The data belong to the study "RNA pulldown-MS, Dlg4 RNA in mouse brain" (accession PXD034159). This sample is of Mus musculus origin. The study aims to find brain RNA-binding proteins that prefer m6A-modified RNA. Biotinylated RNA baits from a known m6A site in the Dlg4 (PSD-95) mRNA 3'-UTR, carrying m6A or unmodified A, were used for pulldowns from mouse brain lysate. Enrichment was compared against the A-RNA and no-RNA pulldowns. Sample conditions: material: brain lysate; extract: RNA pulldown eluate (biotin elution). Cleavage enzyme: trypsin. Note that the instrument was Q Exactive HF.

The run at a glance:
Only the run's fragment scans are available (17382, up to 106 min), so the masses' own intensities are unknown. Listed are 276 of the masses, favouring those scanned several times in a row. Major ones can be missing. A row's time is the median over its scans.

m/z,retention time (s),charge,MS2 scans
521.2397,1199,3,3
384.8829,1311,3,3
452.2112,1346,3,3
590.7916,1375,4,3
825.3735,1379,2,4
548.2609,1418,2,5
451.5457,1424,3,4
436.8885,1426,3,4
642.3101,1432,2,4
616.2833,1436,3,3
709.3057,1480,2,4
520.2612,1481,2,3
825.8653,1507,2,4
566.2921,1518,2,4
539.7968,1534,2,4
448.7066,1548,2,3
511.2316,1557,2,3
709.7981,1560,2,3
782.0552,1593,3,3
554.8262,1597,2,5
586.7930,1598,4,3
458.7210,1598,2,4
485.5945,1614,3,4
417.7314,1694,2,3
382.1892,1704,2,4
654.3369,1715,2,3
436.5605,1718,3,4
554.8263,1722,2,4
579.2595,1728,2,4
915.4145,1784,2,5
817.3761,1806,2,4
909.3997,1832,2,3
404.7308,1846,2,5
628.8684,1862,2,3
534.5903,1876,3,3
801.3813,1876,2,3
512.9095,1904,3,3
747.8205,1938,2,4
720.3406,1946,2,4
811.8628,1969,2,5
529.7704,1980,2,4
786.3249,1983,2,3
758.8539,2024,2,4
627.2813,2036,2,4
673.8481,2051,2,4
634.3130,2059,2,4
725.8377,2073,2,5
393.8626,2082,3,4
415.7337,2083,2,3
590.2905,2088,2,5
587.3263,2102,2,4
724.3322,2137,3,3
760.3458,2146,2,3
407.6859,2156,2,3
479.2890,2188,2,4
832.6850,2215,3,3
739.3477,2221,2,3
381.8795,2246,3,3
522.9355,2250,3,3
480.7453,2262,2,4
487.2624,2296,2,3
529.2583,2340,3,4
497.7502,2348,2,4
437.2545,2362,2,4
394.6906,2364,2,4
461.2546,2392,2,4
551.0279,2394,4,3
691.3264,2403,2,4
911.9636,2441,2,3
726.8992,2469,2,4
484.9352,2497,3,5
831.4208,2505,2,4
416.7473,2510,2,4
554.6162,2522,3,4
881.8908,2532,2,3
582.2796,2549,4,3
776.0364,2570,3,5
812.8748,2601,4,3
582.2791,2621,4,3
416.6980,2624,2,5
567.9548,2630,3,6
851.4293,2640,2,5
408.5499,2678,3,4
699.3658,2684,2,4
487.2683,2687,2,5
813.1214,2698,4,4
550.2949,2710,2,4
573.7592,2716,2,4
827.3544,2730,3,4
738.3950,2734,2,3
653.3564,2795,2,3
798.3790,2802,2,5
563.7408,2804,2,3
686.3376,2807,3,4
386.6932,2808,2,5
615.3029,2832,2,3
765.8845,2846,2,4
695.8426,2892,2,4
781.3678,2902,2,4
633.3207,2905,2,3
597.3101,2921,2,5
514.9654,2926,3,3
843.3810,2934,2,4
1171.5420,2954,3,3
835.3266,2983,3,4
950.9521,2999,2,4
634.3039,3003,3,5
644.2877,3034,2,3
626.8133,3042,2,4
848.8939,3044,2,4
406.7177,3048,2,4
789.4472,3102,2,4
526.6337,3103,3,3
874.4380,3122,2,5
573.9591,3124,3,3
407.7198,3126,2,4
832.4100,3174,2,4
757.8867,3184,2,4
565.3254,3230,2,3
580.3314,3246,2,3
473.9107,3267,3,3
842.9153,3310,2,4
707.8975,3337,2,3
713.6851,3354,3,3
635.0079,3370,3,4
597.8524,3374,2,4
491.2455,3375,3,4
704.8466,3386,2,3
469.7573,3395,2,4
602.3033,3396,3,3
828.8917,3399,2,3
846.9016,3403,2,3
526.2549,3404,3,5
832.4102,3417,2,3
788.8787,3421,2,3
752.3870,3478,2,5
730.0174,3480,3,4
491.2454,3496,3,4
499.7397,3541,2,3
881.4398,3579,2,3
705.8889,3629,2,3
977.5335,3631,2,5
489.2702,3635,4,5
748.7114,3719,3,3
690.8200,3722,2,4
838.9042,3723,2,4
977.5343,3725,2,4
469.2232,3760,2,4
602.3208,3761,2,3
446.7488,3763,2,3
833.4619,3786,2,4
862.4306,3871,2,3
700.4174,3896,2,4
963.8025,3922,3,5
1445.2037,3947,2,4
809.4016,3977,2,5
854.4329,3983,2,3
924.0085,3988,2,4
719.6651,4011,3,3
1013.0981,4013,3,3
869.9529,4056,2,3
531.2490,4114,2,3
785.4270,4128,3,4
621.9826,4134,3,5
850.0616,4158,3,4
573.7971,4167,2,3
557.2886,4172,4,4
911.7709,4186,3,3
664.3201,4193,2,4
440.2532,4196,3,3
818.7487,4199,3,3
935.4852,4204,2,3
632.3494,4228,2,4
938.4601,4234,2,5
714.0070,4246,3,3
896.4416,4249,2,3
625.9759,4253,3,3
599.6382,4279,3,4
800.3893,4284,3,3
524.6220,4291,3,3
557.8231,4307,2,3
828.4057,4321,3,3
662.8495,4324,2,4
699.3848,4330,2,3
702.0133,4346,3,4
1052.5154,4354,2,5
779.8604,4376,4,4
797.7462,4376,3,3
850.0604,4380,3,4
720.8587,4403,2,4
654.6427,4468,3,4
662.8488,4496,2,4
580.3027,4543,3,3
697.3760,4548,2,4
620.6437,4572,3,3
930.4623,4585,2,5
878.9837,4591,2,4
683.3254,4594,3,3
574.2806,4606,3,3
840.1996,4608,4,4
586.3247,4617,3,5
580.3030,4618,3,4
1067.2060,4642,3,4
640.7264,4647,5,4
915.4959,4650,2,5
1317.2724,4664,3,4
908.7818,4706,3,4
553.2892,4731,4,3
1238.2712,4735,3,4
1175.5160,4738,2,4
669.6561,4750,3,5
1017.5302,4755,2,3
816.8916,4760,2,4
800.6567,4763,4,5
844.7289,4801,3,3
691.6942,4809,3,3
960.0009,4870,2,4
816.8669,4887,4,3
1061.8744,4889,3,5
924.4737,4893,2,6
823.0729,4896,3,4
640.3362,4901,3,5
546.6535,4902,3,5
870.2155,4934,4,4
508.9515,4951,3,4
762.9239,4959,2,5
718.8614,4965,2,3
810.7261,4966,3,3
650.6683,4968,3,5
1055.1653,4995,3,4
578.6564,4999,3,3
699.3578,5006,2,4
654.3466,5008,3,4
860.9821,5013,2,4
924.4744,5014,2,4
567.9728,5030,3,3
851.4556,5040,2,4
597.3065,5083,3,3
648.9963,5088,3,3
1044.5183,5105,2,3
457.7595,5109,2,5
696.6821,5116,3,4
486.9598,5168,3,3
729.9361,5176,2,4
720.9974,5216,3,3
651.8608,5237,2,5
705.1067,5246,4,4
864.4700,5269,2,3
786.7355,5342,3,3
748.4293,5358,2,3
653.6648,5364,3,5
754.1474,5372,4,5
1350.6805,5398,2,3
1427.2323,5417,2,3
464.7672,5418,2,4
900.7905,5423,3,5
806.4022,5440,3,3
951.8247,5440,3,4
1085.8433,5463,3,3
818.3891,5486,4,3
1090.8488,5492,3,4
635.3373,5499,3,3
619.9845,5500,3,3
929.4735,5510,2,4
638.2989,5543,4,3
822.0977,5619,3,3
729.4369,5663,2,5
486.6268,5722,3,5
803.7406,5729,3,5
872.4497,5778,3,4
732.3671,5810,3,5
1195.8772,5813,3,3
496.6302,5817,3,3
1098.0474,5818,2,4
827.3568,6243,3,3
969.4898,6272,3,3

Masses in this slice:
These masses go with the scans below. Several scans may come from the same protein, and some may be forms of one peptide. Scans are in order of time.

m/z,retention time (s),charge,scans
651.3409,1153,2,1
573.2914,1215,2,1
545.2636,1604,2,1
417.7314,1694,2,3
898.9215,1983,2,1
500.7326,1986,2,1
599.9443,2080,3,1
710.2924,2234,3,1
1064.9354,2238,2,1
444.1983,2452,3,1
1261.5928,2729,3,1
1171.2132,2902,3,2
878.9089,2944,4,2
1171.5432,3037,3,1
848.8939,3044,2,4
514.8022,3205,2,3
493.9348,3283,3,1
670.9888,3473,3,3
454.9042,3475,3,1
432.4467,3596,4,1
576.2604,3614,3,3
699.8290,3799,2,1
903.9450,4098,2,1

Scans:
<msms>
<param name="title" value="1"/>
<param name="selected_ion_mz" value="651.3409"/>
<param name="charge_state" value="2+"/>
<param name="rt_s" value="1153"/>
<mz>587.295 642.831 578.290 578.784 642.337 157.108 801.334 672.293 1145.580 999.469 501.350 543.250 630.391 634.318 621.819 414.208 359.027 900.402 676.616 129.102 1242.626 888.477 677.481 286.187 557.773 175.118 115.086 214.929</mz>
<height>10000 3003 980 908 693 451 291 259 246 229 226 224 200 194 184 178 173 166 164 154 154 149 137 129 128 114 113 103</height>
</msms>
Top hit: RQEEEEVVRK
Conf.: 0.99
Source protein: YTH domain-containing family protein 1 (Ythdf1, P59326)
Matched peaks:
m/z 642.831: prec-NH3^2
m/z 578.290: b9^2
m/z 642.337: prec-H2O^2
m/z 801.334: b6
m/z 672.293: b5
m/z 1145.580: y9
m/z 999.469: b8
m/z 501.350: y4
m/z 543.250: b4
m/z 630.391: y5
m/z 414.208: b3
m/z 900.402: b7
m/z 129.102: y1-H2O
m/z 888.477: y7
m/z 286.187: y2-NH3

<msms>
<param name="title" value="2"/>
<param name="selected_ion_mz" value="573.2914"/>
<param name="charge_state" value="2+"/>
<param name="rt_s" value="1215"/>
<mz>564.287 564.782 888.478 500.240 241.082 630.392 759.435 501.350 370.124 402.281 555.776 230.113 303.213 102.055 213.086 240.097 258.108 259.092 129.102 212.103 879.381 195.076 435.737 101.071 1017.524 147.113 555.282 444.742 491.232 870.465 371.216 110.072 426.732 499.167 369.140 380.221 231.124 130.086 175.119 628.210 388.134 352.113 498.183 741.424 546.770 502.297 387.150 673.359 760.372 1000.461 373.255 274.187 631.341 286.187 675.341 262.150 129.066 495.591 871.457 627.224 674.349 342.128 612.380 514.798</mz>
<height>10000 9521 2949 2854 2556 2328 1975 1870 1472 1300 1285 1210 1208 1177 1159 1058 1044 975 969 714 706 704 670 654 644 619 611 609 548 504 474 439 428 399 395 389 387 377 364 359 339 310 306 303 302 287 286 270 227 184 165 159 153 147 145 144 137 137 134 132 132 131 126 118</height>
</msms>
Relative to scan 1, this peptide measures about 156.10 Da lighter. The peaks in common include scan 1's y4, y5 and y7. Moved by the same mass, divided by the ion's charge: scan 1's b3 to 258.108 (b2 here), b4 to 387.150 (b3 here), b9^2 to 500.240 (b8^2 here).
Top hit: QEEEEVVRK
Conf.: 0.99
Source protein: YTH domain-containing family protein 1 (Ythdf1, P59326)
Matched peaks:
m/z 564.287: prec-H2O^2
m/z 564.782: prec-NH3^2
m/z 888.478: y7
m/z 500.240: b8^2
m/z 241.082: b2-NH3
m/z 630.392: y5
m/z 759.435: y6
m/z 501.350: y4
m/z 370.124: b3-NH3
m/z 402.281: y3
m/z 230.113: a2
m/z 303.213: y2
m/z 102.055: imm(E)
m/z 240.097: b2-H2O
m/z 258.108: b2
m/z 259.092: EE internal
m/z 129.102: y1-H2O
m/z 435.737: y7-H2O^2
m/z 101.071: a1
m/z 1017.524: y8
m/z 147.113: y1
m/z 444.742: y7^2
m/z 491.232: b8-H2O^2
m/z 870.465: y7-H2O
m/z 371.216: y6-H2O^2
m/z 499.167: b4-NH3
m/z 369.140: b3-H2O
m/z 380.221: y6^2
m/z 130.086: y1-NH3
m/z 628.210: b5-NH3
m/z 388.134: EEE internal
m/z 498.183: b4-H2O
m/z 741.424: y6-H2O
m/z 387.150: b3
m/z 286.187: y2-NH3
m/z 871.457: y7-NH3
m/z 627.224: b5-H2O
m/z 612.380: y5-H2O

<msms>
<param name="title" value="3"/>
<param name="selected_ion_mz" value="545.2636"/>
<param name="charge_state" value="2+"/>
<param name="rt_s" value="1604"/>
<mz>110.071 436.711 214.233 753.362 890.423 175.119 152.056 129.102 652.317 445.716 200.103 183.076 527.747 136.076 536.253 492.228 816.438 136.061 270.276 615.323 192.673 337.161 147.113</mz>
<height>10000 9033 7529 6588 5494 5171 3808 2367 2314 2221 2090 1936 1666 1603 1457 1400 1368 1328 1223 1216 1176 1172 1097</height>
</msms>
Top hit: AQHTQWYR
Conf.: 0.99
Source protein: Rab11 family-interacting protein 5 (Rab11fip5, Q8R361)
Matched peaks:
m/z 110.071: imm(H)
m/z 436.711: y6-H2O^2
m/z 753.362: y5
m/z 890.423: y6
m/z 175.119: y1
m/z 652.317: y4
m/z 445.716: y6^2
m/z 200.103: b2
m/z 183.076: b2-NH3
m/z 136.076: imm(Y)
m/z 536.253: prec-H2O^2
m/z 337.161: b3

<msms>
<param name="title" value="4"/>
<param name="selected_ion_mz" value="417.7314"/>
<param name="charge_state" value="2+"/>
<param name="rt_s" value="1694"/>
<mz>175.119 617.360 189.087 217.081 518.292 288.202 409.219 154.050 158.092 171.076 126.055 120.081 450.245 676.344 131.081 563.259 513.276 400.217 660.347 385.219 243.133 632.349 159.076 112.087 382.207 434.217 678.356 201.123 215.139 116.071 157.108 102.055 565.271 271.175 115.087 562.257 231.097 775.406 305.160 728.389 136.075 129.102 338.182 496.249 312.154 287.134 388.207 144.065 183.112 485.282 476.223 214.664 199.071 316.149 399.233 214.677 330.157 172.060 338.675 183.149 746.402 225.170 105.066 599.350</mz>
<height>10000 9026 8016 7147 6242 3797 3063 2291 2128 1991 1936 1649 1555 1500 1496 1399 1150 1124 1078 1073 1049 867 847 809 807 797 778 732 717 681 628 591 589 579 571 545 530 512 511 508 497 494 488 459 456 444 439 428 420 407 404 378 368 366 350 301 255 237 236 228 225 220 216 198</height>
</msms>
Top hit: RLDGAFR
Conf.: 0.99
Source protein: YTH domain-containing family protein 1 (Ythdf1, P59326)
Matched peaks:
m/z 175.119: y1
m/z 409.219: prec-NH3^2
m/z 158.092: y1-NH3
m/z 120.081: imm(F)
m/z 450.245: y4
m/z 513.276: b5
m/z 660.347: b6
m/z 385.219: b3
m/z 632.349: a6
m/z 112.087: imm(R-NH3)
m/z 678.356: y6
m/z 157.108: y1-H2O
m/z 565.271: y5
m/z 305.160: y2-NH3
m/z 496.249: b5-NH3
m/z 485.282: a5

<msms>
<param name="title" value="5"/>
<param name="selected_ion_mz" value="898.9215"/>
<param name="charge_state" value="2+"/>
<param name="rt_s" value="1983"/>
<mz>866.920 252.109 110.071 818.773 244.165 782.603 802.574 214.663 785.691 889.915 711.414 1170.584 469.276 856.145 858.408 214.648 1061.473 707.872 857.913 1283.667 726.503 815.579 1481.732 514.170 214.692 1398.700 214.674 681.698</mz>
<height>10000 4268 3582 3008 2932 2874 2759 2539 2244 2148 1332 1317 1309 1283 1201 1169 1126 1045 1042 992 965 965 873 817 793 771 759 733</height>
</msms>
Top hit: HNM[Oxidation]DIGTWDNKGPAPK
Conf.: 0.90
Source protein: YTH domain-containing family protein 1 (Ythdf1, P59326)
Matched peaks:
m/z 866.920: prec-CH4SO^2
m/z 252.109: b2
m/z 110.071: imm(H)
m/z 244.165: y2
m/z 889.915: prec-H2O^2
m/z 711.414: y7
m/z 1170.584: y11
m/z 469.276: y5
m/z 1283.667: y12
m/z 1481.732: y14-CH4SO
m/z 514.170: b4
m/z 1398.700: y13

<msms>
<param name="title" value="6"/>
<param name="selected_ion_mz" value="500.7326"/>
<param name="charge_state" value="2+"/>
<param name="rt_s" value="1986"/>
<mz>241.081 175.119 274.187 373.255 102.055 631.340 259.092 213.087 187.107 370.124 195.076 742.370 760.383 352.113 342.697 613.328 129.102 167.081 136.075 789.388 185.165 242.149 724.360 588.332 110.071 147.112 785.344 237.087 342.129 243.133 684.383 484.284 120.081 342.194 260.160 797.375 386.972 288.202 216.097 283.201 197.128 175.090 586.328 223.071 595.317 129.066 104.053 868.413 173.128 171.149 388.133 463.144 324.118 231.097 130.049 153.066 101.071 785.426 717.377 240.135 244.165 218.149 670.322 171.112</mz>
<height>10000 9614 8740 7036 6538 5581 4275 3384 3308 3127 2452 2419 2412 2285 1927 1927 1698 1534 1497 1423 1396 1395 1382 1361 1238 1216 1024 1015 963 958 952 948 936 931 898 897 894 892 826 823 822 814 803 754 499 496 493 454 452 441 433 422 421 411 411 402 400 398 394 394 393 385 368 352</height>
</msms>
Top hit: [Gln->pyro-Glu]-QEEEEVVR
Conf.: 0.99
Source protein: YTH domain-containing family protein 1 (Ythdf1, P59326)
Matched peaks:
m/z 241.081: b2
m/z 175.119: y1
m/z 274.187: y2
m/z 373.255: y3
m/z 102.055: imm(E)
m/z 631.340: y5
m/z 259.092: EE internal
m/z 213.087: a2
m/z 370.124: b3
m/z 742.370: y6-H2O
m/z 760.383: y6
m/z 352.113: b3-H2O
m/z 613.328: y5-H2O
m/z 342.129: a3
m/z 484.284: y4-H2O
m/z 223.071: b2-H2O
m/z 388.133: EEE internal
m/z 231.097: EE-CO internal
m/z 101.071: imm(Q)

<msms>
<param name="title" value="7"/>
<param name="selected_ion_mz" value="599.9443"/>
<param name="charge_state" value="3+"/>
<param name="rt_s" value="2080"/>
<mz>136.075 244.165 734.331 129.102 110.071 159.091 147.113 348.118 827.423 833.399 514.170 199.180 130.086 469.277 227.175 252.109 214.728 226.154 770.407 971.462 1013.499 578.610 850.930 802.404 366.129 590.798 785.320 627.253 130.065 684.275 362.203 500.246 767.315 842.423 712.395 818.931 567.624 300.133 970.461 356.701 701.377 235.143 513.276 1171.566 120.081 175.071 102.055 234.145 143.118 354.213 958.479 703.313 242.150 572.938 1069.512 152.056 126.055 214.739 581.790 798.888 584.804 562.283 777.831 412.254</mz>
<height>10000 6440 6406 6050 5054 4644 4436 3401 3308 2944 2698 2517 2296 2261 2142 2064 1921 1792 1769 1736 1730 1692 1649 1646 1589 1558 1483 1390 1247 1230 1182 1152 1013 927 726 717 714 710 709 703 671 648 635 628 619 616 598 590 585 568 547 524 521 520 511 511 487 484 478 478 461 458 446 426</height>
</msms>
Compared with scan 5, the neutral mass is about 0.98 Da heavier. The peaks in common include that scan's b2, b4, y2 and y5. Moved by the same mass: that scan's y7 to 712.395, y11 to 1171.566.
Top hit: HNM[Oxidation]DIGTWDN[Deamidated]KGPAPK
Conf.: 0.99
Source protein: YTH domain-containing family protein 1 (Ythdf1, P59326)
Matched peaks:
m/z 244.165: y2
m/z 129.102: y1-H2O
m/z 110.071: imm(H)
m/z 159.091: imm(W)
m/z 147.113: y1
m/z 827.423: y8
m/z 514.170: b4
m/z 130.086: y1-NH3
m/z 469.277: y5
m/z 252.109: b2
m/z 226.154: y2-H2O
m/z 1013.499: y9
m/z 578.610: prec-CH4SO^3
m/z 785.320: b7
m/z 627.253: b5
m/z 684.275: b6
m/z 767.315: b7-H2O
m/z 712.395: y7
m/z 356.701: y7^2
m/z 235.143: y5^2
m/z 1171.566: y11
m/z 354.213: KGPA internal
m/z 777.831: b14^2
m/z 412.254: y4

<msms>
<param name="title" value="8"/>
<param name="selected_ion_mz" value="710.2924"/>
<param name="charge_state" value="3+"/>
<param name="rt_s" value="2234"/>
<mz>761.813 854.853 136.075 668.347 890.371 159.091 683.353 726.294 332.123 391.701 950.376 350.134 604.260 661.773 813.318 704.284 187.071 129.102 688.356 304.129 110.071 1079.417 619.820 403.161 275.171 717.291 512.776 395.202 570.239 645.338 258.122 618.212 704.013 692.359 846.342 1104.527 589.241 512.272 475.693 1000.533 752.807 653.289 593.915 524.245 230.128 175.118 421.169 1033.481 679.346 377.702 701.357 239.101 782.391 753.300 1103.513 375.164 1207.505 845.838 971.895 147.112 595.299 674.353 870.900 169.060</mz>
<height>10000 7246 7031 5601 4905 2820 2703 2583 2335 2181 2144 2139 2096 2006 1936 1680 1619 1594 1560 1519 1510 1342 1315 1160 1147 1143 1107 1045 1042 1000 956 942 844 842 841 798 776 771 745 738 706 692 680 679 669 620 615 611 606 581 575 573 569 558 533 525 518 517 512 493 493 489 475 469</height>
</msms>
Top hit: EGYAWAEDKEHC[Carbamidomethyl]EEYGR
Conf.: 0.99
Source protein: RNA-splicing ligase RtcB homolog (Rtcb, Q99LF4)
Matched peaks:
m/z 761.813: y12^2
m/z 854.853: y13^2
m/z 136.075: imm(Y)
m/z 890.371: y14^2
m/z 159.091: imm(W)
m/z 726.294: y11^2
m/z 332.123: b3-H2O
m/z 950.376: y7
m/z 350.134: b3
m/z 604.260: y9^2
m/z 661.773: y10^2
m/z 813.318: y6
m/z 704.284: prec-H2O^3
m/z 187.071: b2
m/z 110.071: imm(H)
m/z 1079.417: y8
m/z 403.161: b4-H2O
m/z 717.291: y11-H2O^2
m/z 395.202: y3
m/z 258.122: AW internal
m/z 846.342: y13-NH3^2
m/z 589.241: b5-H2O
m/z 475.693: y7^2
m/z 752.807: y12-H2O^2
m/z 653.289: y5
m/z 593.915: y14^3
m/z 524.245: y4
m/z 230.128: AW-CO internal
m/z 175.118: y1
m/z 421.169: b4
m/z 753.300: y12-NH3^2
m/z 1207.505: y9
m/z 971.895: y15^2
m/z 169.060: b2-H2O

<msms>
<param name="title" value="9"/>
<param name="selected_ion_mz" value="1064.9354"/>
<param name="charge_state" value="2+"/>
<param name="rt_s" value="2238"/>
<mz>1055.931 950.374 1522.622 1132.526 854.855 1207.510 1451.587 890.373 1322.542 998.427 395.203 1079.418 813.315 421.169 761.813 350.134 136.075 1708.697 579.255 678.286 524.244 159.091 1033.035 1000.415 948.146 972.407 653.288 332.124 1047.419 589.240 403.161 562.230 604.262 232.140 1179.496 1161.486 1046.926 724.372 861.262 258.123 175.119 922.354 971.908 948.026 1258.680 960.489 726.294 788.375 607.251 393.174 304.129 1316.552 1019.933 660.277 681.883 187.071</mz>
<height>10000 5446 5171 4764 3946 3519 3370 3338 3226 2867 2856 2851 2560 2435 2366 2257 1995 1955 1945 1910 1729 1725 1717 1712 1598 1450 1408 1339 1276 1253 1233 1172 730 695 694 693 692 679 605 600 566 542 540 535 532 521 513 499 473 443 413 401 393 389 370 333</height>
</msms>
Same neutral mass as scan 8, at another charge and at about the same time. Recurring here: scan 8's y8, y9, y9^2, y11^2, y12^2, y13^2, y14^2 and y15^2.
Top hit: EGYAWAEDKEHC[Carbamidomethyl]EEYGR
Conf.: 0.99
Source protein: RNA-splicing ligase RtcB homolog (Rtcb, Q99LF4)
Matched peaks:
m/z 1055.931: prec-H2O^2
m/z 950.374: y7
m/z 1522.622: y12
m/z 854.855: y13^2
m/z 1207.510: y9
m/z 1451.587: y11
m/z 890.373: y14^2
m/z 1322.542: y10
m/z 395.203: y3
m/z 1079.418: y8
m/z 813.315: y6
m/z 421.169: b4
m/z 761.813: y12^2
m/z 350.134: b3
m/z 136.075: imm(Y)
m/z 1708.697: y13
m/z 579.255: a5
m/z 678.286: b6
m/z 524.244: y4
m/z 159.091: imm(W)
m/z 1000.415: y16^2
m/z 653.288: y5
m/z 332.124: b3-H2O
m/z 589.240: b5-H2O
m/z 403.161: b4-H2O
m/z 604.262: y9^2
m/z 232.140: y2
m/z 1179.496: b10
m/z 1161.486: b10-H2O
m/z 258.123: AW internal
m/z 175.119: y1
m/z 922.354: b8
m/z 971.908: y15^2
m/z 726.294: y11^2
m/z 607.251: b5
m/z 393.174: a4
m/z 1316.552: b11
m/z 660.277: b6-H2O
m/z 187.071: b2

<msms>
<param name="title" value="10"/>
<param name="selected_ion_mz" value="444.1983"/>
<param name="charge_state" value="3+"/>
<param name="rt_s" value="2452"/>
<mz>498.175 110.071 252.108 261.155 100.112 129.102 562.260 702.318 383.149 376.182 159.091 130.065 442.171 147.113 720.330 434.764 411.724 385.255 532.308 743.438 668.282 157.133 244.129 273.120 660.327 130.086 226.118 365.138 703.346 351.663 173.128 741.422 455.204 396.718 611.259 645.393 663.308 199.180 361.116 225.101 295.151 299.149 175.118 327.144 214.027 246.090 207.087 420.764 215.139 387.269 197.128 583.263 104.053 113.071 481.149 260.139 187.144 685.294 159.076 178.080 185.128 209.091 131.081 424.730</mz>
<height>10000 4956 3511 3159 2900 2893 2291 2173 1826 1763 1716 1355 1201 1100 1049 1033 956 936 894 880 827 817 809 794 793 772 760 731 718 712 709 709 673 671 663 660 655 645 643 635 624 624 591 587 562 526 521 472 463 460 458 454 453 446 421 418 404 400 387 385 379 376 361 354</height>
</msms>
Top hit: HNMDIGTWDNK
Conf.: 0.99
Source protein: YTH domain-containing family protein 1 (Ythdf1, P59326) (or a close relative)
Matched peaks:
m/z 498.175: b4
m/z 110.071: imm(H)
m/z 252.108: b2
m/z 261.155: y2
m/z 129.102: y1-H2O
m/z 562.260: y4
m/z 702.318: y6-H2O
m/z 383.149: b3
m/z 376.182: y3
m/z 159.091: imm(W)
m/z 147.113: y1
m/z 720.330: y6
m/z 668.282: b6
m/z 244.129: y2-NH3
m/z 273.120: y4-NH3^2
m/z 130.086: y1-NH3
m/z 365.138: b3-H2O
m/z 351.663: y6-H2O^2
m/z 611.259: b5
m/z 663.308: y5
m/z 361.116: NMD internal
m/z 246.090: NM internal
m/z 583.263: a5
m/z 104.053: imm(M)
m/z 481.149: b4-NH3
m/z 159.076: GT internal
m/z 131.081: y2^2

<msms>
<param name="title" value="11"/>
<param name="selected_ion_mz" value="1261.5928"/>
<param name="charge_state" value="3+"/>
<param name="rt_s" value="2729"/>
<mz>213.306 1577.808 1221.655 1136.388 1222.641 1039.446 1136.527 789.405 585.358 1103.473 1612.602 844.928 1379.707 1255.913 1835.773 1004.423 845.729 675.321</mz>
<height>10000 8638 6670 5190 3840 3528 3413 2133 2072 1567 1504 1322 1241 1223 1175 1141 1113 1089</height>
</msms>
Top hit: NRN[Deamidated]AAFGQSGGANSDSNSVGNAQPTSAPSVESHPVLEK
Conf.: 0.25
Alternatives: N[Deamidated]RNAAFGQSGGANSDSNSVGNAQPTSAPSVESHPVLEK [0.25]
The fragments leave the site open.
Source protein: YTH domain-containing family protein 1 (Ythdf1, P59326), if the peptide is right
Matched peaks (first sequence):
m/z 1577.808: y15
m/z 1221.655: y11
m/z 1039.446: b22^2
m/z 789.405: y15^2
m/z 585.358: y5
m/z 1103.473: b23^2
m/z 844.928: y16-NH3^2
m/z 1379.707: y13
m/z 1255.913: prec-NH3^3
m/z 1835.773: b19
m/z 675.321: b6

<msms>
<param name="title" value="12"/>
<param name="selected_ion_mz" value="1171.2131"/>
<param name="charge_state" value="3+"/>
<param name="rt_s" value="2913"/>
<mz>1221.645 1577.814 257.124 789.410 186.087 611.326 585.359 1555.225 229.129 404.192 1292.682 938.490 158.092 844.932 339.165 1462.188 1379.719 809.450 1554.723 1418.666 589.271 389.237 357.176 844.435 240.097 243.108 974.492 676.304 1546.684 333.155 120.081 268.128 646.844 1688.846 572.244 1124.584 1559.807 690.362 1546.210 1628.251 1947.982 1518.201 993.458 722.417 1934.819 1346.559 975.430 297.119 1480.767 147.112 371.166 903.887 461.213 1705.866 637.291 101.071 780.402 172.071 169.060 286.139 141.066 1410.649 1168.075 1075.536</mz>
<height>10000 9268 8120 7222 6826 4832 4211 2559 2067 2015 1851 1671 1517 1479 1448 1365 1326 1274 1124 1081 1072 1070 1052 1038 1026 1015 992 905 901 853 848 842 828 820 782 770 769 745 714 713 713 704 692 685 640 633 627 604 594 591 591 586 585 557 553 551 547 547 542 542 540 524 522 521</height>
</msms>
Top hit: NAAFGQSGGANSDSNSVGNAQPTSAPSVESHPVLEK
Conf.: 0.99
Source protein: YTH domain-containing family protein 1 (Ythdf1, P59326)
Matched peaks:
m/z 1221.645: y11
m/z 1577.814: y15
m/z 257.124: b3
m/z 789.410: y15^2
m/z 186.087: b2
m/z 611.326: y11^2
m/z 585.359: y5
m/z 1555.225: y32^2 M+1
m/z 229.129: a3
m/z 404.192: b4
m/z 1292.682: y12
m/z 938.490: y8
m/z 158.092: a2
m/z 844.932: y16-NH3^2
m/z 1462.188: y30^2
m/z 1379.719: y13
m/z 809.450: y7
m/z 1554.723: y32^2
m/z 1418.666: y29^2
m/z 589.271: b6
m/z 389.237: y3
m/z 357.176: PTSA internal
m/z 844.435: y16-H2O^2
m/z 240.097: b3-NH3
m/z 243.108: GAN internal
m/z 974.492: y19^2
m/z 676.304: b7
m/z 333.155: FGQ internal
m/z 120.081: imm(F)
m/z 268.128: PTS-H2O internal
m/z 646.844: y12^2
m/z 1688.846: y16-NH3
m/z 572.244: b6-NH3
m/z 1124.584: y10
m/z 1559.807: y15-H2O
m/z 690.362: y13^2
m/z 1546.210: y32-NH3^2
m/z 1628.251: y33^2
m/z 1947.982: y19
m/z 722.417: y6
m/z 1934.819: b21
m/z 975.430: b11
m/z 1480.767: y14
m/z 147.112: y1
m/z 371.166: GNAQ internal
m/z 461.213: b5
m/z 1705.866: y16
m/z 637.291: PSVESH internal
m/z 101.071: imm(Q)
m/z 780.402: y15-H2O^2
m/z 172.071: GN internal
m/z 169.060: b2-NH3
m/z 286.139: PTS internal
m/z 1168.075: y23^2

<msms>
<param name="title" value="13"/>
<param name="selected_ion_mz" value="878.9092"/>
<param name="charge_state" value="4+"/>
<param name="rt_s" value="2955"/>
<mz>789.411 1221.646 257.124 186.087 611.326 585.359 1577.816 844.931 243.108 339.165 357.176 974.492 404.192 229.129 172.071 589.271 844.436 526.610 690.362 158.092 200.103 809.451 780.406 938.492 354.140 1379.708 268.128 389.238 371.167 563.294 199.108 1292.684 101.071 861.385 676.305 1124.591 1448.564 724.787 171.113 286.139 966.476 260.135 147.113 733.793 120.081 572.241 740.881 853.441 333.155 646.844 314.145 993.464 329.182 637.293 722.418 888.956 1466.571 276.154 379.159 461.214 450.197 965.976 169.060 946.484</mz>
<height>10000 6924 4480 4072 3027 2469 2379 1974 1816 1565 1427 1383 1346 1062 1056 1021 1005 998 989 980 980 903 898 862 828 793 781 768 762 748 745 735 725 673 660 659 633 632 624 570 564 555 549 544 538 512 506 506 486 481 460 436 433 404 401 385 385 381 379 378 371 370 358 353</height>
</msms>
Against scan 12, the neutral mass is about 0.99 Da heavier. The peaks in common include scan 12's y11^2, y12, y12^2, y13, y13^2, y15, y15^2 and y19^2.
Top hit: NAAFGQSGGAN[Deamidated]SDSNSVGNAQPTSAPSVESHPVLEK
Conf.: 0.50
Alternatives: NAAFGQSGGANSDSN[Deamidated]SVGNAQPTSAPSVESHPVLEK [0.35]
The fragments leave the site open.
Source protein: YTH domain-containing family protein 1 (Ythdf1, P59326)
Matched peaks (first sequence):
m/z 789.411: y15^2
m/z 1221.646: y11
m/z 257.124: b3
m/z 186.087: b2
m/z 611.326: y11^2
m/z 585.359: y5
m/z 1577.816: y15
m/z 844.931: y16-NH3^2
m/z 243.108: GNA internal
m/z 357.176: PTSA internal
m/z 974.492: y19^2
m/z 404.192: b4
m/z 229.129: a3
m/z 172.071: GN internal
m/z 589.271: b6
m/z 844.436: y16-H2O^2
m/z 526.610: y15^3
m/z 690.362: y13^2
m/z 158.092: a2
m/z 200.103: AQ internal
m/z 809.451: y7
m/z 780.406: y15-H2O^2
m/z 938.492: y8
m/z 354.140: ESH internal
m/z 1379.708: y13
m/z 268.128: PTS-H2O internal
m/z 389.238: y3
m/z 371.167: GNAQ internal
m/z 199.108: PT internal
m/z 1292.684: y12
m/z 101.071: imm(Q)
m/z 861.385: b10
m/z 676.305: b7
m/z 1124.591: y10
m/z 1448.564: b16-H2O
m/z 171.113: PT-CO internal
m/z 286.139: PTS internal
m/z 966.476: y19-NH3^2 M+1
m/z 147.113: y1
m/z 120.081: imm(F)
m/z 572.241: b6-NH3
m/z 740.881: y14^2
m/z 853.441: y16^2
m/z 333.155: FGQ internal
m/z 646.844: y12^2
m/z 314.145: NAQ internal
m/z 637.293: PSVESH internal
m/z 722.418: y6
m/z 888.956: y17^2
m/z 1466.571: b16
m/z 276.154: y2
m/z 461.214: b5
m/z 965.976: y19-NH3^2
m/z 169.060: b2-NH3

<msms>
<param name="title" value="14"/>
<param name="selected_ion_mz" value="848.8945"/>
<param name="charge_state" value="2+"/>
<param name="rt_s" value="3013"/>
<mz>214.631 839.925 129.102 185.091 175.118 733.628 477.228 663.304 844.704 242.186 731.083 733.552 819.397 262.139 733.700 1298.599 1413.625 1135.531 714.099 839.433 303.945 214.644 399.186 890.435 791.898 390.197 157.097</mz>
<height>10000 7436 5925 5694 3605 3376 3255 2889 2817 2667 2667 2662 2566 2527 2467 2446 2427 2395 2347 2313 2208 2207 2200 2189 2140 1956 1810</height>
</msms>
Top hit: SPVDYGTSAGVWSQDK
Conf.: 0.99
Source protein: YTH domain-containing family protein 1 (Ythdf1, P59326)
Matched peaks:
m/z 129.102: y1-H2O
m/z 185.091: b2
m/z 477.228: y4
m/z 663.304: y5
m/z 819.397: y7
m/z 262.139: y2
m/z 1298.599: y12
m/z 1413.625: y13
m/z 1135.531: y11
m/z 399.186: b4
m/z 890.435: y8
m/z 390.197: y3
m/z 157.097: a2

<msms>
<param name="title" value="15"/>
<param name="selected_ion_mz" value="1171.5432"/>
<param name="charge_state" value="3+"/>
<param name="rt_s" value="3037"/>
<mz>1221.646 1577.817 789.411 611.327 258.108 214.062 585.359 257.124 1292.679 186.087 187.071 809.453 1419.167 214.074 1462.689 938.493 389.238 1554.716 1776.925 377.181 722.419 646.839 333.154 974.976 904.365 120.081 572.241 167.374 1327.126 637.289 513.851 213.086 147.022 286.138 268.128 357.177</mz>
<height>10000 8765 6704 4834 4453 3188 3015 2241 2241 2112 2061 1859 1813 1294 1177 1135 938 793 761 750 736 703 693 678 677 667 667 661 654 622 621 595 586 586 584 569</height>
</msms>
Top hit: NAAFGQSGGANSDSNSVGN[Deamidated]AQPTSAPSVESHPVLEK
Conf.: 0.40
Alternatives: NAAFGQSGGANSDSNSVGNAQ[Deamidated]PTSAPSVESHPVLEK [0.15]; NAAFGQSGGAN[Deamidated]SDSNSVGNAQPTSAPSVESHPVLEK [0.10]; NAAFGQSGGANSDSN[Deamidated]SVGNAQPTSAPSVESHPVLEK [0.10]
The fragments leave the site open.
Source protein: YTH domain-containing family protein 1 (Ythdf1, P59326), if the peptide is right
Matched peaks (first sequence):
m/z 1221.646: y11
m/z 1577.817: y15
m/z 789.411: y15^2
m/z 611.327: y11^2
m/z 585.359: y5
m/z 257.124: b3
m/z 1292.679: y12
m/z 186.087: b2
m/z 187.071: N[Deamidated]A internal
m/z 809.453: y7
m/z 1419.167: y29^2
m/z 1462.689: y30^2
m/z 938.493: y8
m/z 389.238: y3
m/z 1776.925: y17
m/z 722.419: y6
m/z 646.839: y12^2
m/z 333.154: FGQ internal
m/z 974.976: y19^2
m/z 120.081: imm(F)
m/z 572.241: b6-NH3
m/z 637.289: PSVESH internal
m/z 286.138: PTS internal
m/z 268.128: PTS-H2O internal
m/z 357.177: PTSA internal

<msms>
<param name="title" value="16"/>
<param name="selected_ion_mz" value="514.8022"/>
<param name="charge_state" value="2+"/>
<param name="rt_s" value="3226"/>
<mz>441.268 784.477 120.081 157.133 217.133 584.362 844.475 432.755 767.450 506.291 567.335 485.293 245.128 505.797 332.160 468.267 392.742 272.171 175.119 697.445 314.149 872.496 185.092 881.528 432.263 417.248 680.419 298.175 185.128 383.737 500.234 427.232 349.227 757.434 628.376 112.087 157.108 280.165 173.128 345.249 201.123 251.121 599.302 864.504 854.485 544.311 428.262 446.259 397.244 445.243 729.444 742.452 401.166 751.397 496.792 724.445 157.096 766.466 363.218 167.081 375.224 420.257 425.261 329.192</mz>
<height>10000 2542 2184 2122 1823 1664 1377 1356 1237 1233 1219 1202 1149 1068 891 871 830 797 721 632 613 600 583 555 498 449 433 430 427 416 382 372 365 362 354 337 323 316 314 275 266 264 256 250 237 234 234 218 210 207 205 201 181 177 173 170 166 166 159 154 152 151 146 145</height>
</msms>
Top hit: no confident match

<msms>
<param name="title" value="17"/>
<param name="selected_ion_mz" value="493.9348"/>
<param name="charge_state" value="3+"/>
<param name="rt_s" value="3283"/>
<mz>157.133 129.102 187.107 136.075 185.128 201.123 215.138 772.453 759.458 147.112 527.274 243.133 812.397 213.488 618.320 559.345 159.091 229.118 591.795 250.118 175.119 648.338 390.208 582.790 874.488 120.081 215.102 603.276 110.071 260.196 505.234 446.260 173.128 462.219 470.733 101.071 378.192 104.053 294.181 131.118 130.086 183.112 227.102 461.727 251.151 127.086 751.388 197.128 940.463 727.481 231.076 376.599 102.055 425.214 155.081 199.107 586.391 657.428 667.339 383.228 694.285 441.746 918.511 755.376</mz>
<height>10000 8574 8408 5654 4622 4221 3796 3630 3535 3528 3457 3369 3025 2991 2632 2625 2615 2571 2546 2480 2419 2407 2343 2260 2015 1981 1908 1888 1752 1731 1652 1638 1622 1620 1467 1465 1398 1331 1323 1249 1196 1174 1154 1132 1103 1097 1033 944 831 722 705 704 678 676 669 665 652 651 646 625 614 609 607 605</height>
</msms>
Top hit: ALLELQGHLDGASR
Conf.: 0.99
Source protein: Rab11 family-interacting protein 5 (Rab11fip5, Q8R361)
Matched peaks:
m/z 157.133: a2
m/z 185.128: b2
m/z 527.274: y10^2
m/z 812.397: y8
m/z 618.320: y6
m/z 591.795: y11^2
m/z 175.119: y1
m/z 648.338: y12^2
m/z 390.208: y4
m/z 582.790: y11-H2O^2
m/z 110.071: imm(H)
m/z 505.234: y5
m/z 462.219: y9-NH3^2
m/z 470.733: y9^2
m/z 101.071: imm(Q)
m/z 378.192: y7^2
m/z 461.727: y9-H2O^2
m/z 940.463: y9
m/z 102.055: imm(E)
m/z 755.376: y7

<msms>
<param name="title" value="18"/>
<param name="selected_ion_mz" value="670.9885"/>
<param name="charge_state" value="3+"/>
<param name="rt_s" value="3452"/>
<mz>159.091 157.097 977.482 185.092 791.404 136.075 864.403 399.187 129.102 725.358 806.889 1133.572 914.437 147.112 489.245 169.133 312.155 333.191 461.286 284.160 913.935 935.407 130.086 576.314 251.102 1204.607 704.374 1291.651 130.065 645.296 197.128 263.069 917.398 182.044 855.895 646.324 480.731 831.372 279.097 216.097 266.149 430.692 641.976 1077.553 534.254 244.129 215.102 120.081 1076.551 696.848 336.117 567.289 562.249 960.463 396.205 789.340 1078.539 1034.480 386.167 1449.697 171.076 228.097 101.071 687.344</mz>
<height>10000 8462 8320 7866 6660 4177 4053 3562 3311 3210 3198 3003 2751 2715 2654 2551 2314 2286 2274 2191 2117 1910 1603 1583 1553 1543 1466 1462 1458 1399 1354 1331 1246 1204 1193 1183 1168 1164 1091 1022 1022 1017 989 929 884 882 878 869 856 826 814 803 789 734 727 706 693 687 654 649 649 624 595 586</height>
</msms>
Relative to scan 14, the neutral mass is about 314.17 Da heavier. Recurring here: that scan's b2 and b4. Moved by the same mass: that scan's y2 to 576.314 (y4 here), y3 to 704.374 (y5 here), y4 to 791.404 (y6 here), y5 to 977.482 (y7 here), y7 to 1133.572 (y9 here).
Top hit: SPVDYGTSAGVWSQDKWK
Conf.: 0.99
Source protein: YTH domain-containing family protein 1 (Ythdf1, P59326)
Matched peaks:
m/z 159.091: imm(W)
m/z 157.097: a2
m/z 977.482: y7
m/z 185.092: b2
m/z 791.404: y6
m/z 136.075: imm(Y)
m/z 864.403: y15^2
m/z 399.187: b4
m/z 129.102: y1-H2O
m/z 725.358: y13^2
m/z 806.889: y14^2
m/z 1133.572: y9
m/z 914.437: y16^2 M+1
m/z 147.112: y1
m/z 489.245: y7^2
m/z 169.133: PV-CO internal
m/z 312.155: PVD internal
m/z 333.191: y2
m/z 461.286: y3
m/z 284.160: b3
m/z 913.935: y16^2
m/z 935.407: b10
m/z 130.086: y1-NH3
m/z 576.314: y4
m/z 251.102: DY-CO internal
m/z 1204.607: y10
m/z 704.374: y5
m/z 1291.651: y11
m/z 197.128: PV internal
m/z 917.398: b10-H2O
m/z 855.895: y15-NH3^2
m/z 646.324: y11^2
m/z 480.731: y7-NH3^2
m/z 831.372: b16-NH3^2
m/z 279.097: DY internal
m/z 216.097: SQ internal
m/z 266.149: b3-H2O
m/z 641.976: y17^3
m/z 1077.553: y8 M+1
m/z 534.254: a5
m/z 244.129: DK internal
m/z 215.102: VD internal
m/z 1076.551: y8
m/z 696.848: y12^2
m/z 336.117: DYG internal
m/z 567.289: y9^2
m/z 562.249: b5
m/z 960.463: y7-NH3
m/z 396.205: y6^2
m/z 789.340: b8-H2O
m/z 1034.480: b11
m/z 1449.697: y13
m/z 101.071: imm(Q)
m/z 687.344: y5-NH3

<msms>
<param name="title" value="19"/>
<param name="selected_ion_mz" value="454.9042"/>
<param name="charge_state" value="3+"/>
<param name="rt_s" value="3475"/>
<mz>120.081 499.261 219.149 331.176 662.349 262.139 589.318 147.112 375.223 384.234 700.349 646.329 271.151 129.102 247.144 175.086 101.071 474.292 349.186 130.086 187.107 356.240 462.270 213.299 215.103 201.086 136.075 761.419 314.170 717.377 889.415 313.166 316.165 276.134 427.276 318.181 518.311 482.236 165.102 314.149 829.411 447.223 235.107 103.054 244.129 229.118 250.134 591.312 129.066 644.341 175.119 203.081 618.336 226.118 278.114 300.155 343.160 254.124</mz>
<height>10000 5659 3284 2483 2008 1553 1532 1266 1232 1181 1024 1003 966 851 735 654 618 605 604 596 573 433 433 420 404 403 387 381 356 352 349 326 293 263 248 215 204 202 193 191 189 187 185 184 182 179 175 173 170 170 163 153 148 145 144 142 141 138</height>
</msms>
Top hit: RNLDFQDVLDK
Conf.: 0.99
Source protein: RNA-splicing ligase RtcB homolog (Rtcb, Q99LF4)
Matched peaks:
m/z 120.081: imm(F)
m/z 499.261: b4
m/z 262.139: y2
m/z 589.318: y5
m/z 147.112: y1
m/z 375.223: y3
m/z 384.234: b3
m/z 700.349: y6-NH3
m/z 646.329: b5
m/z 271.151: b2
m/z 129.102: y1-H2O
m/z 101.071: imm(Q)
m/z 474.292: y4
m/z 130.086: y1-NH3
m/z 187.107: DV-CO internal
m/z 356.240: a3
m/z 215.103: DV internal
m/z 717.377: y6
m/z 889.415: b7
m/z 276.134: FQ internal
m/z 482.236: b4-NH3
m/z 244.129: y2-H2O
m/z 229.118: LD internal
m/z 250.134: b4^2
m/z 618.336: a5
m/z 343.160: NLD internal
m/z 254.124: b2-NH3

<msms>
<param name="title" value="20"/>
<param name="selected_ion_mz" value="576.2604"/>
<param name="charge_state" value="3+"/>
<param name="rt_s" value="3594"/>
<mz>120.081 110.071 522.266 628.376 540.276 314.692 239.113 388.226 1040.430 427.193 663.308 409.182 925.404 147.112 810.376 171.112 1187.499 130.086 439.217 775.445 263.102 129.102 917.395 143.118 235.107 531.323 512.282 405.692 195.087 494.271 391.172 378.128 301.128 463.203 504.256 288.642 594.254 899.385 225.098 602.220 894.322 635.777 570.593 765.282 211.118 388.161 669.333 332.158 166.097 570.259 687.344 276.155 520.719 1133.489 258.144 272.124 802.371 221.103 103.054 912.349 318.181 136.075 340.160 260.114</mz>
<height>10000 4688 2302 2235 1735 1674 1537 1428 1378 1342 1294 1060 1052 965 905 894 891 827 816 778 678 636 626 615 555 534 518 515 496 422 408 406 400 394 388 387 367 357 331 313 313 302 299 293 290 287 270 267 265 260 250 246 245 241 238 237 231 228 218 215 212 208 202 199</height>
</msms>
Top hit: HTTSIFDDFSHYEK
Conf.: 0.99
Source protein: YTH domain-containing family protein 1 (Ythdf1, P59326) (or a close relative)
Matched peaks:
m/z 120.081: imm(F)
m/z 110.071: imm(H)
m/z 522.266: b5-H2O
m/z 540.276: b5
m/z 239.113: b2
m/z 1040.430: y8
m/z 427.193: b4
m/z 663.308: y5
m/z 409.182: b4-H2O
m/z 925.404: y7
m/z 147.112: y1
m/z 810.376: y6
m/z 1187.499: y9
m/z 130.086: y1-NH3
m/z 439.217: y3
m/z 263.102: FD internal
m/z 129.102: y1-H2O
m/z 917.395: b8
m/z 235.107: FS internal
m/z 512.282: a5
m/z 405.692: y6^2
m/z 378.128: FDD internal
m/z 301.128: HY internal
m/z 463.203: y7^2
m/z 288.642: y4^2
m/z 594.254: y9^2
m/z 899.385: b8-H2O
m/z 225.098: SH internal
m/z 635.777: b11-H2O^2
m/z 570.593: prec-H2O^3 M+1
m/z 211.118: a2
m/z 388.161: SHY internal
m/z 669.333: b6-H2O
m/z 332.158: y5^2
m/z 570.259: prec-H2O^3
m/z 687.344: b6
m/z 276.155: y2
m/z 520.719: y8^2
m/z 1133.489: b10-H2O
m/z 258.144: y2-H2O
m/z 802.371: b7
m/z 221.103: b2-H2O
m/z 136.075: imm(Y)
m/z 340.160: b3

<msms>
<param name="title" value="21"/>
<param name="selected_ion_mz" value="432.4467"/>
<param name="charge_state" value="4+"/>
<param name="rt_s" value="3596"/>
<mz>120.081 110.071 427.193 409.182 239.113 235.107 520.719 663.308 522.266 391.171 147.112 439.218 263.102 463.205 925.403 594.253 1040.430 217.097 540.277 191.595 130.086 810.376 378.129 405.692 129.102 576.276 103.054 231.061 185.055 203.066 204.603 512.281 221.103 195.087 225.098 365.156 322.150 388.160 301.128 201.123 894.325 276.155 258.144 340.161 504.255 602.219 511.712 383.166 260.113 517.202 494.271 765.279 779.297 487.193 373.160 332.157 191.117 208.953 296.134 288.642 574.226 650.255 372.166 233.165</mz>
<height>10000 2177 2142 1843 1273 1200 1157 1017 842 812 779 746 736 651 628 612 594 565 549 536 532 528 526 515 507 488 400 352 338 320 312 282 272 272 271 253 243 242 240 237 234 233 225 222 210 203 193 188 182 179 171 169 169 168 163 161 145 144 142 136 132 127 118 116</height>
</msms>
Same neutral mass as scan 20, at another charge and at about the same time. Shared peaks include that scan's y5^2, y6, y6^2, y7, y7^2, y8, y8^2 and y9^2.
Top hit: HTTSIFDDFSHYEK
Conf.: 0.99
Source protein: YTH domain-containing family protein 1 (Ythdf1, P59326) (or a close relative)
Matched peaks:
m/z 120.081: imm(F)
m/z 110.071: imm(H)
m/z 427.193: b4
m/z 409.182: b4-H2O
m/z 239.113: b2
m/z 235.107: FS internal
m/z 520.719: y8^2
m/z 663.308: y5
m/z 522.266: b5-H2O
m/z 147.112: y1
m/z 439.218: y3
m/z 263.102: FD internal
m/z 463.205: y7^2
m/z 925.403: y7
m/z 594.253: y9^2
m/z 1040.430: y8
m/z 217.097: FS-H2O internal
m/z 540.277: b5
m/z 130.086: y1-NH3
m/z 810.376: y6
m/z 378.129: FDD internal
m/z 405.692: y6^2
m/z 129.102: y1-H2O
m/z 576.276: y4
m/z 231.061: DD internal
m/z 203.066: DD-CO internal
m/z 512.281: a5
m/z 221.103: b2-H2O
m/z 225.098: SH internal
m/z 322.150: b3-H2O
m/z 388.160: SHY internal
m/z 301.128: HY internal
m/z 201.123: SI internal
m/z 276.155: y2
m/z 258.144: y2-H2O
m/z 340.161: b3
m/z 511.712: y8-H2O^2
m/z 517.202: SHYE internal
m/z 487.193: DFSH internal
m/z 332.157: y5^2
m/z 288.642: y4^2
m/z 372.166: FSH internal

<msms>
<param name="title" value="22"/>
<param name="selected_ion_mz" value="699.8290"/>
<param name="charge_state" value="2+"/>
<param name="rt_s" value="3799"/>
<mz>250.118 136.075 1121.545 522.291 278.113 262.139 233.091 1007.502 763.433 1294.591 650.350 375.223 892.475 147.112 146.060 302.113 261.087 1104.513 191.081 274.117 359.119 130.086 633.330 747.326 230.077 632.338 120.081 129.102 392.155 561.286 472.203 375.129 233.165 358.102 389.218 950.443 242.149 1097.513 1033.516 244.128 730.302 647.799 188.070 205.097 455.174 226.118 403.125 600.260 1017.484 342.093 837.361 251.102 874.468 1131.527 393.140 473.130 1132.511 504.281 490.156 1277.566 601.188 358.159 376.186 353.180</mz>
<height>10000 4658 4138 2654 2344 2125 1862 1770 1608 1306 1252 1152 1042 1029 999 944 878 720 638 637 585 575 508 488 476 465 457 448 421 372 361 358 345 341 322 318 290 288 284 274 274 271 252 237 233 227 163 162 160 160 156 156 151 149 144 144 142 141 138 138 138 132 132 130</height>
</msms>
Top hit: NYNDELQFLDK
Conf.: 0.99
Source protein: RNA-splicing ligase RtcB homolog (Rtcb, Q99LF4)
Matched peaks:
m/z 250.118: a2
m/z 136.075: imm(Y)
m/z 1121.545: y9
m/z 522.291: y4
m/z 278.113: b2
m/z 262.139: y2
m/z 1007.502: y8
m/z 763.433: y6
m/z 650.350: y5
m/z 375.223: y3
m/z 892.475: y7
m/z 147.112: y1
m/z 261.087: b2-NH3
m/z 1104.513: y9-NH3
m/z 359.119: NDE internal
m/z 130.086: y1-NH3
m/z 230.077: ND internal
m/z 632.338: y5-H2O
m/z 120.081: imm(F)
m/z 129.102: y1-H2O
m/z 392.155: b3
m/z 472.203: NDEL internal
m/z 375.129: b3-NH3
m/z 389.218: LQF internal
m/z 242.149: LQ internal
m/z 244.128: y2-H2O
m/z 874.468: y7-H2O
m/z 393.140: YND internal
m/z 504.281: y4-H2O
m/z 490.156: b4-NH3
m/z 358.159: DEL internal
m/z 376.186: FLD internal

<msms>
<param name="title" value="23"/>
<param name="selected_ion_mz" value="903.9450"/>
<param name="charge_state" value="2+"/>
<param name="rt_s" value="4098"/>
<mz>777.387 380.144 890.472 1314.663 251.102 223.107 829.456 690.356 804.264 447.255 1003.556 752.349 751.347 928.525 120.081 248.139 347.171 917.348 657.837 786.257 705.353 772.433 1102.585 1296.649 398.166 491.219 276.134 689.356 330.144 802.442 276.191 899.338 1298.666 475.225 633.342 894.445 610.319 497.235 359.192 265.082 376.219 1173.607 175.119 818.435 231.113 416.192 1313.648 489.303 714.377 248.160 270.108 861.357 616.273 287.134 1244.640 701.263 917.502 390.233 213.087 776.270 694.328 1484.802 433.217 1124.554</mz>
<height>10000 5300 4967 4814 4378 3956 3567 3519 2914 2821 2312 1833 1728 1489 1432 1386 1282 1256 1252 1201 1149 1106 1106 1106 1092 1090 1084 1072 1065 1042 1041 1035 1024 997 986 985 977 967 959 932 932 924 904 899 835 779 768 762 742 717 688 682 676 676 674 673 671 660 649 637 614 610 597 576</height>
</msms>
Top hit: no confident match

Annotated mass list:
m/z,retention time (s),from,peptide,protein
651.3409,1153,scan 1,RQEEEEVVRK,Ythdf1
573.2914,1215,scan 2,QEEEEVVRK,Ythdf1
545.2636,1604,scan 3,AQHTQWYR,Rab11fip5
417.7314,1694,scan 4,RLDGAFR,Ythdf1
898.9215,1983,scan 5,HNM[Oxidation]DIGTWDNKGPAPK,Ythdf1
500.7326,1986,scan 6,[Gln->pyro-Glu]-QEEEEVVR,Ythdf1
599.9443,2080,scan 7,HNM[Oxidation]DIGTWDN[Deamidated]KGPAPK,Ythdf1
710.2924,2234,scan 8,EGYAWAEDKEHC[Carbamidomethyl]EEYGR,Rtcb
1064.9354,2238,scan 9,EGYAWAEDKEHC[Carbamidomethyl]EEYGR,Rtcb
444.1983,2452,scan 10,HNMDIGTWDNK,Ythdf1 (or a close relative)
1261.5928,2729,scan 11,NRN[Deamidated]AAFGQSGGANSDSNSVGNAQPTSAPSVESHPVLEK (only a guess),"Ythdf1, if the peptide is right"
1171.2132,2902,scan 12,NAAFGQSGGANSDSNSVGNAQPTSAPSVESHPVLEK,Ythdf1
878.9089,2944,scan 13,NAAFGQSGGAN[Deamidated]SDSNSVGNAQPTSAPSVESHPVLEK (site uncertain),Ythdf1
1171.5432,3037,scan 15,NAAFGQSGGANSDSNSVGN[Deamidated]AQPTSAPSVESHPVLEK (only a guess),"Ythdf1, if the peptide is right"
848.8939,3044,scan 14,SPVDYGTSAGVWSQDK,Ythdf1
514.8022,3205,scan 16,unknown,-
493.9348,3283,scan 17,ALLELQGHLDGASR,Rab11fip5
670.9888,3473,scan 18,SPVDYGTSAGVWSQDKWK,Ythdf1
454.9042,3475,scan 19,RNLDFQDVLDK,Rtcb
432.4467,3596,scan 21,HTTSIFDDFSHYEK,Ythdf1 (or a close relative)
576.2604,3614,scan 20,HTTSIFDDFSHYEK,Ythdf1 (or a close relative)
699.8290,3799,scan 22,NYNDELQFLDK,Rtcb
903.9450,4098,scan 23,unknown,-

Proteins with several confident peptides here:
- Scans 1, 2, 4, 5, 6, 7, 10, 12, 13, 14, 18, 20 and 21: 10 peptides of YTH domain-containing family protein 1 (Ythdf1, P59326). These scans cover residues 267-282, 335-370, 420-426, 454-471 and 528-551 of its 559 residues. 2 of the peptides could also come from a close relative. Scans 11 and 15 may belong here too.
- Scans 3 and 17: 2 peptides of Rab11 family-interacting protein 5 (Rab11fip5, Q8R361). These scans cover residues 140-147 and 320-333 of its 645 residues.
- Scans 8, 9, 19 and 22: 3 peptides of RNA-splicing ligase RtcB homolog (Rtcb, Q99LF4). These scans cover residues 4-14, 182-198 and 441-451 of its 505 residues.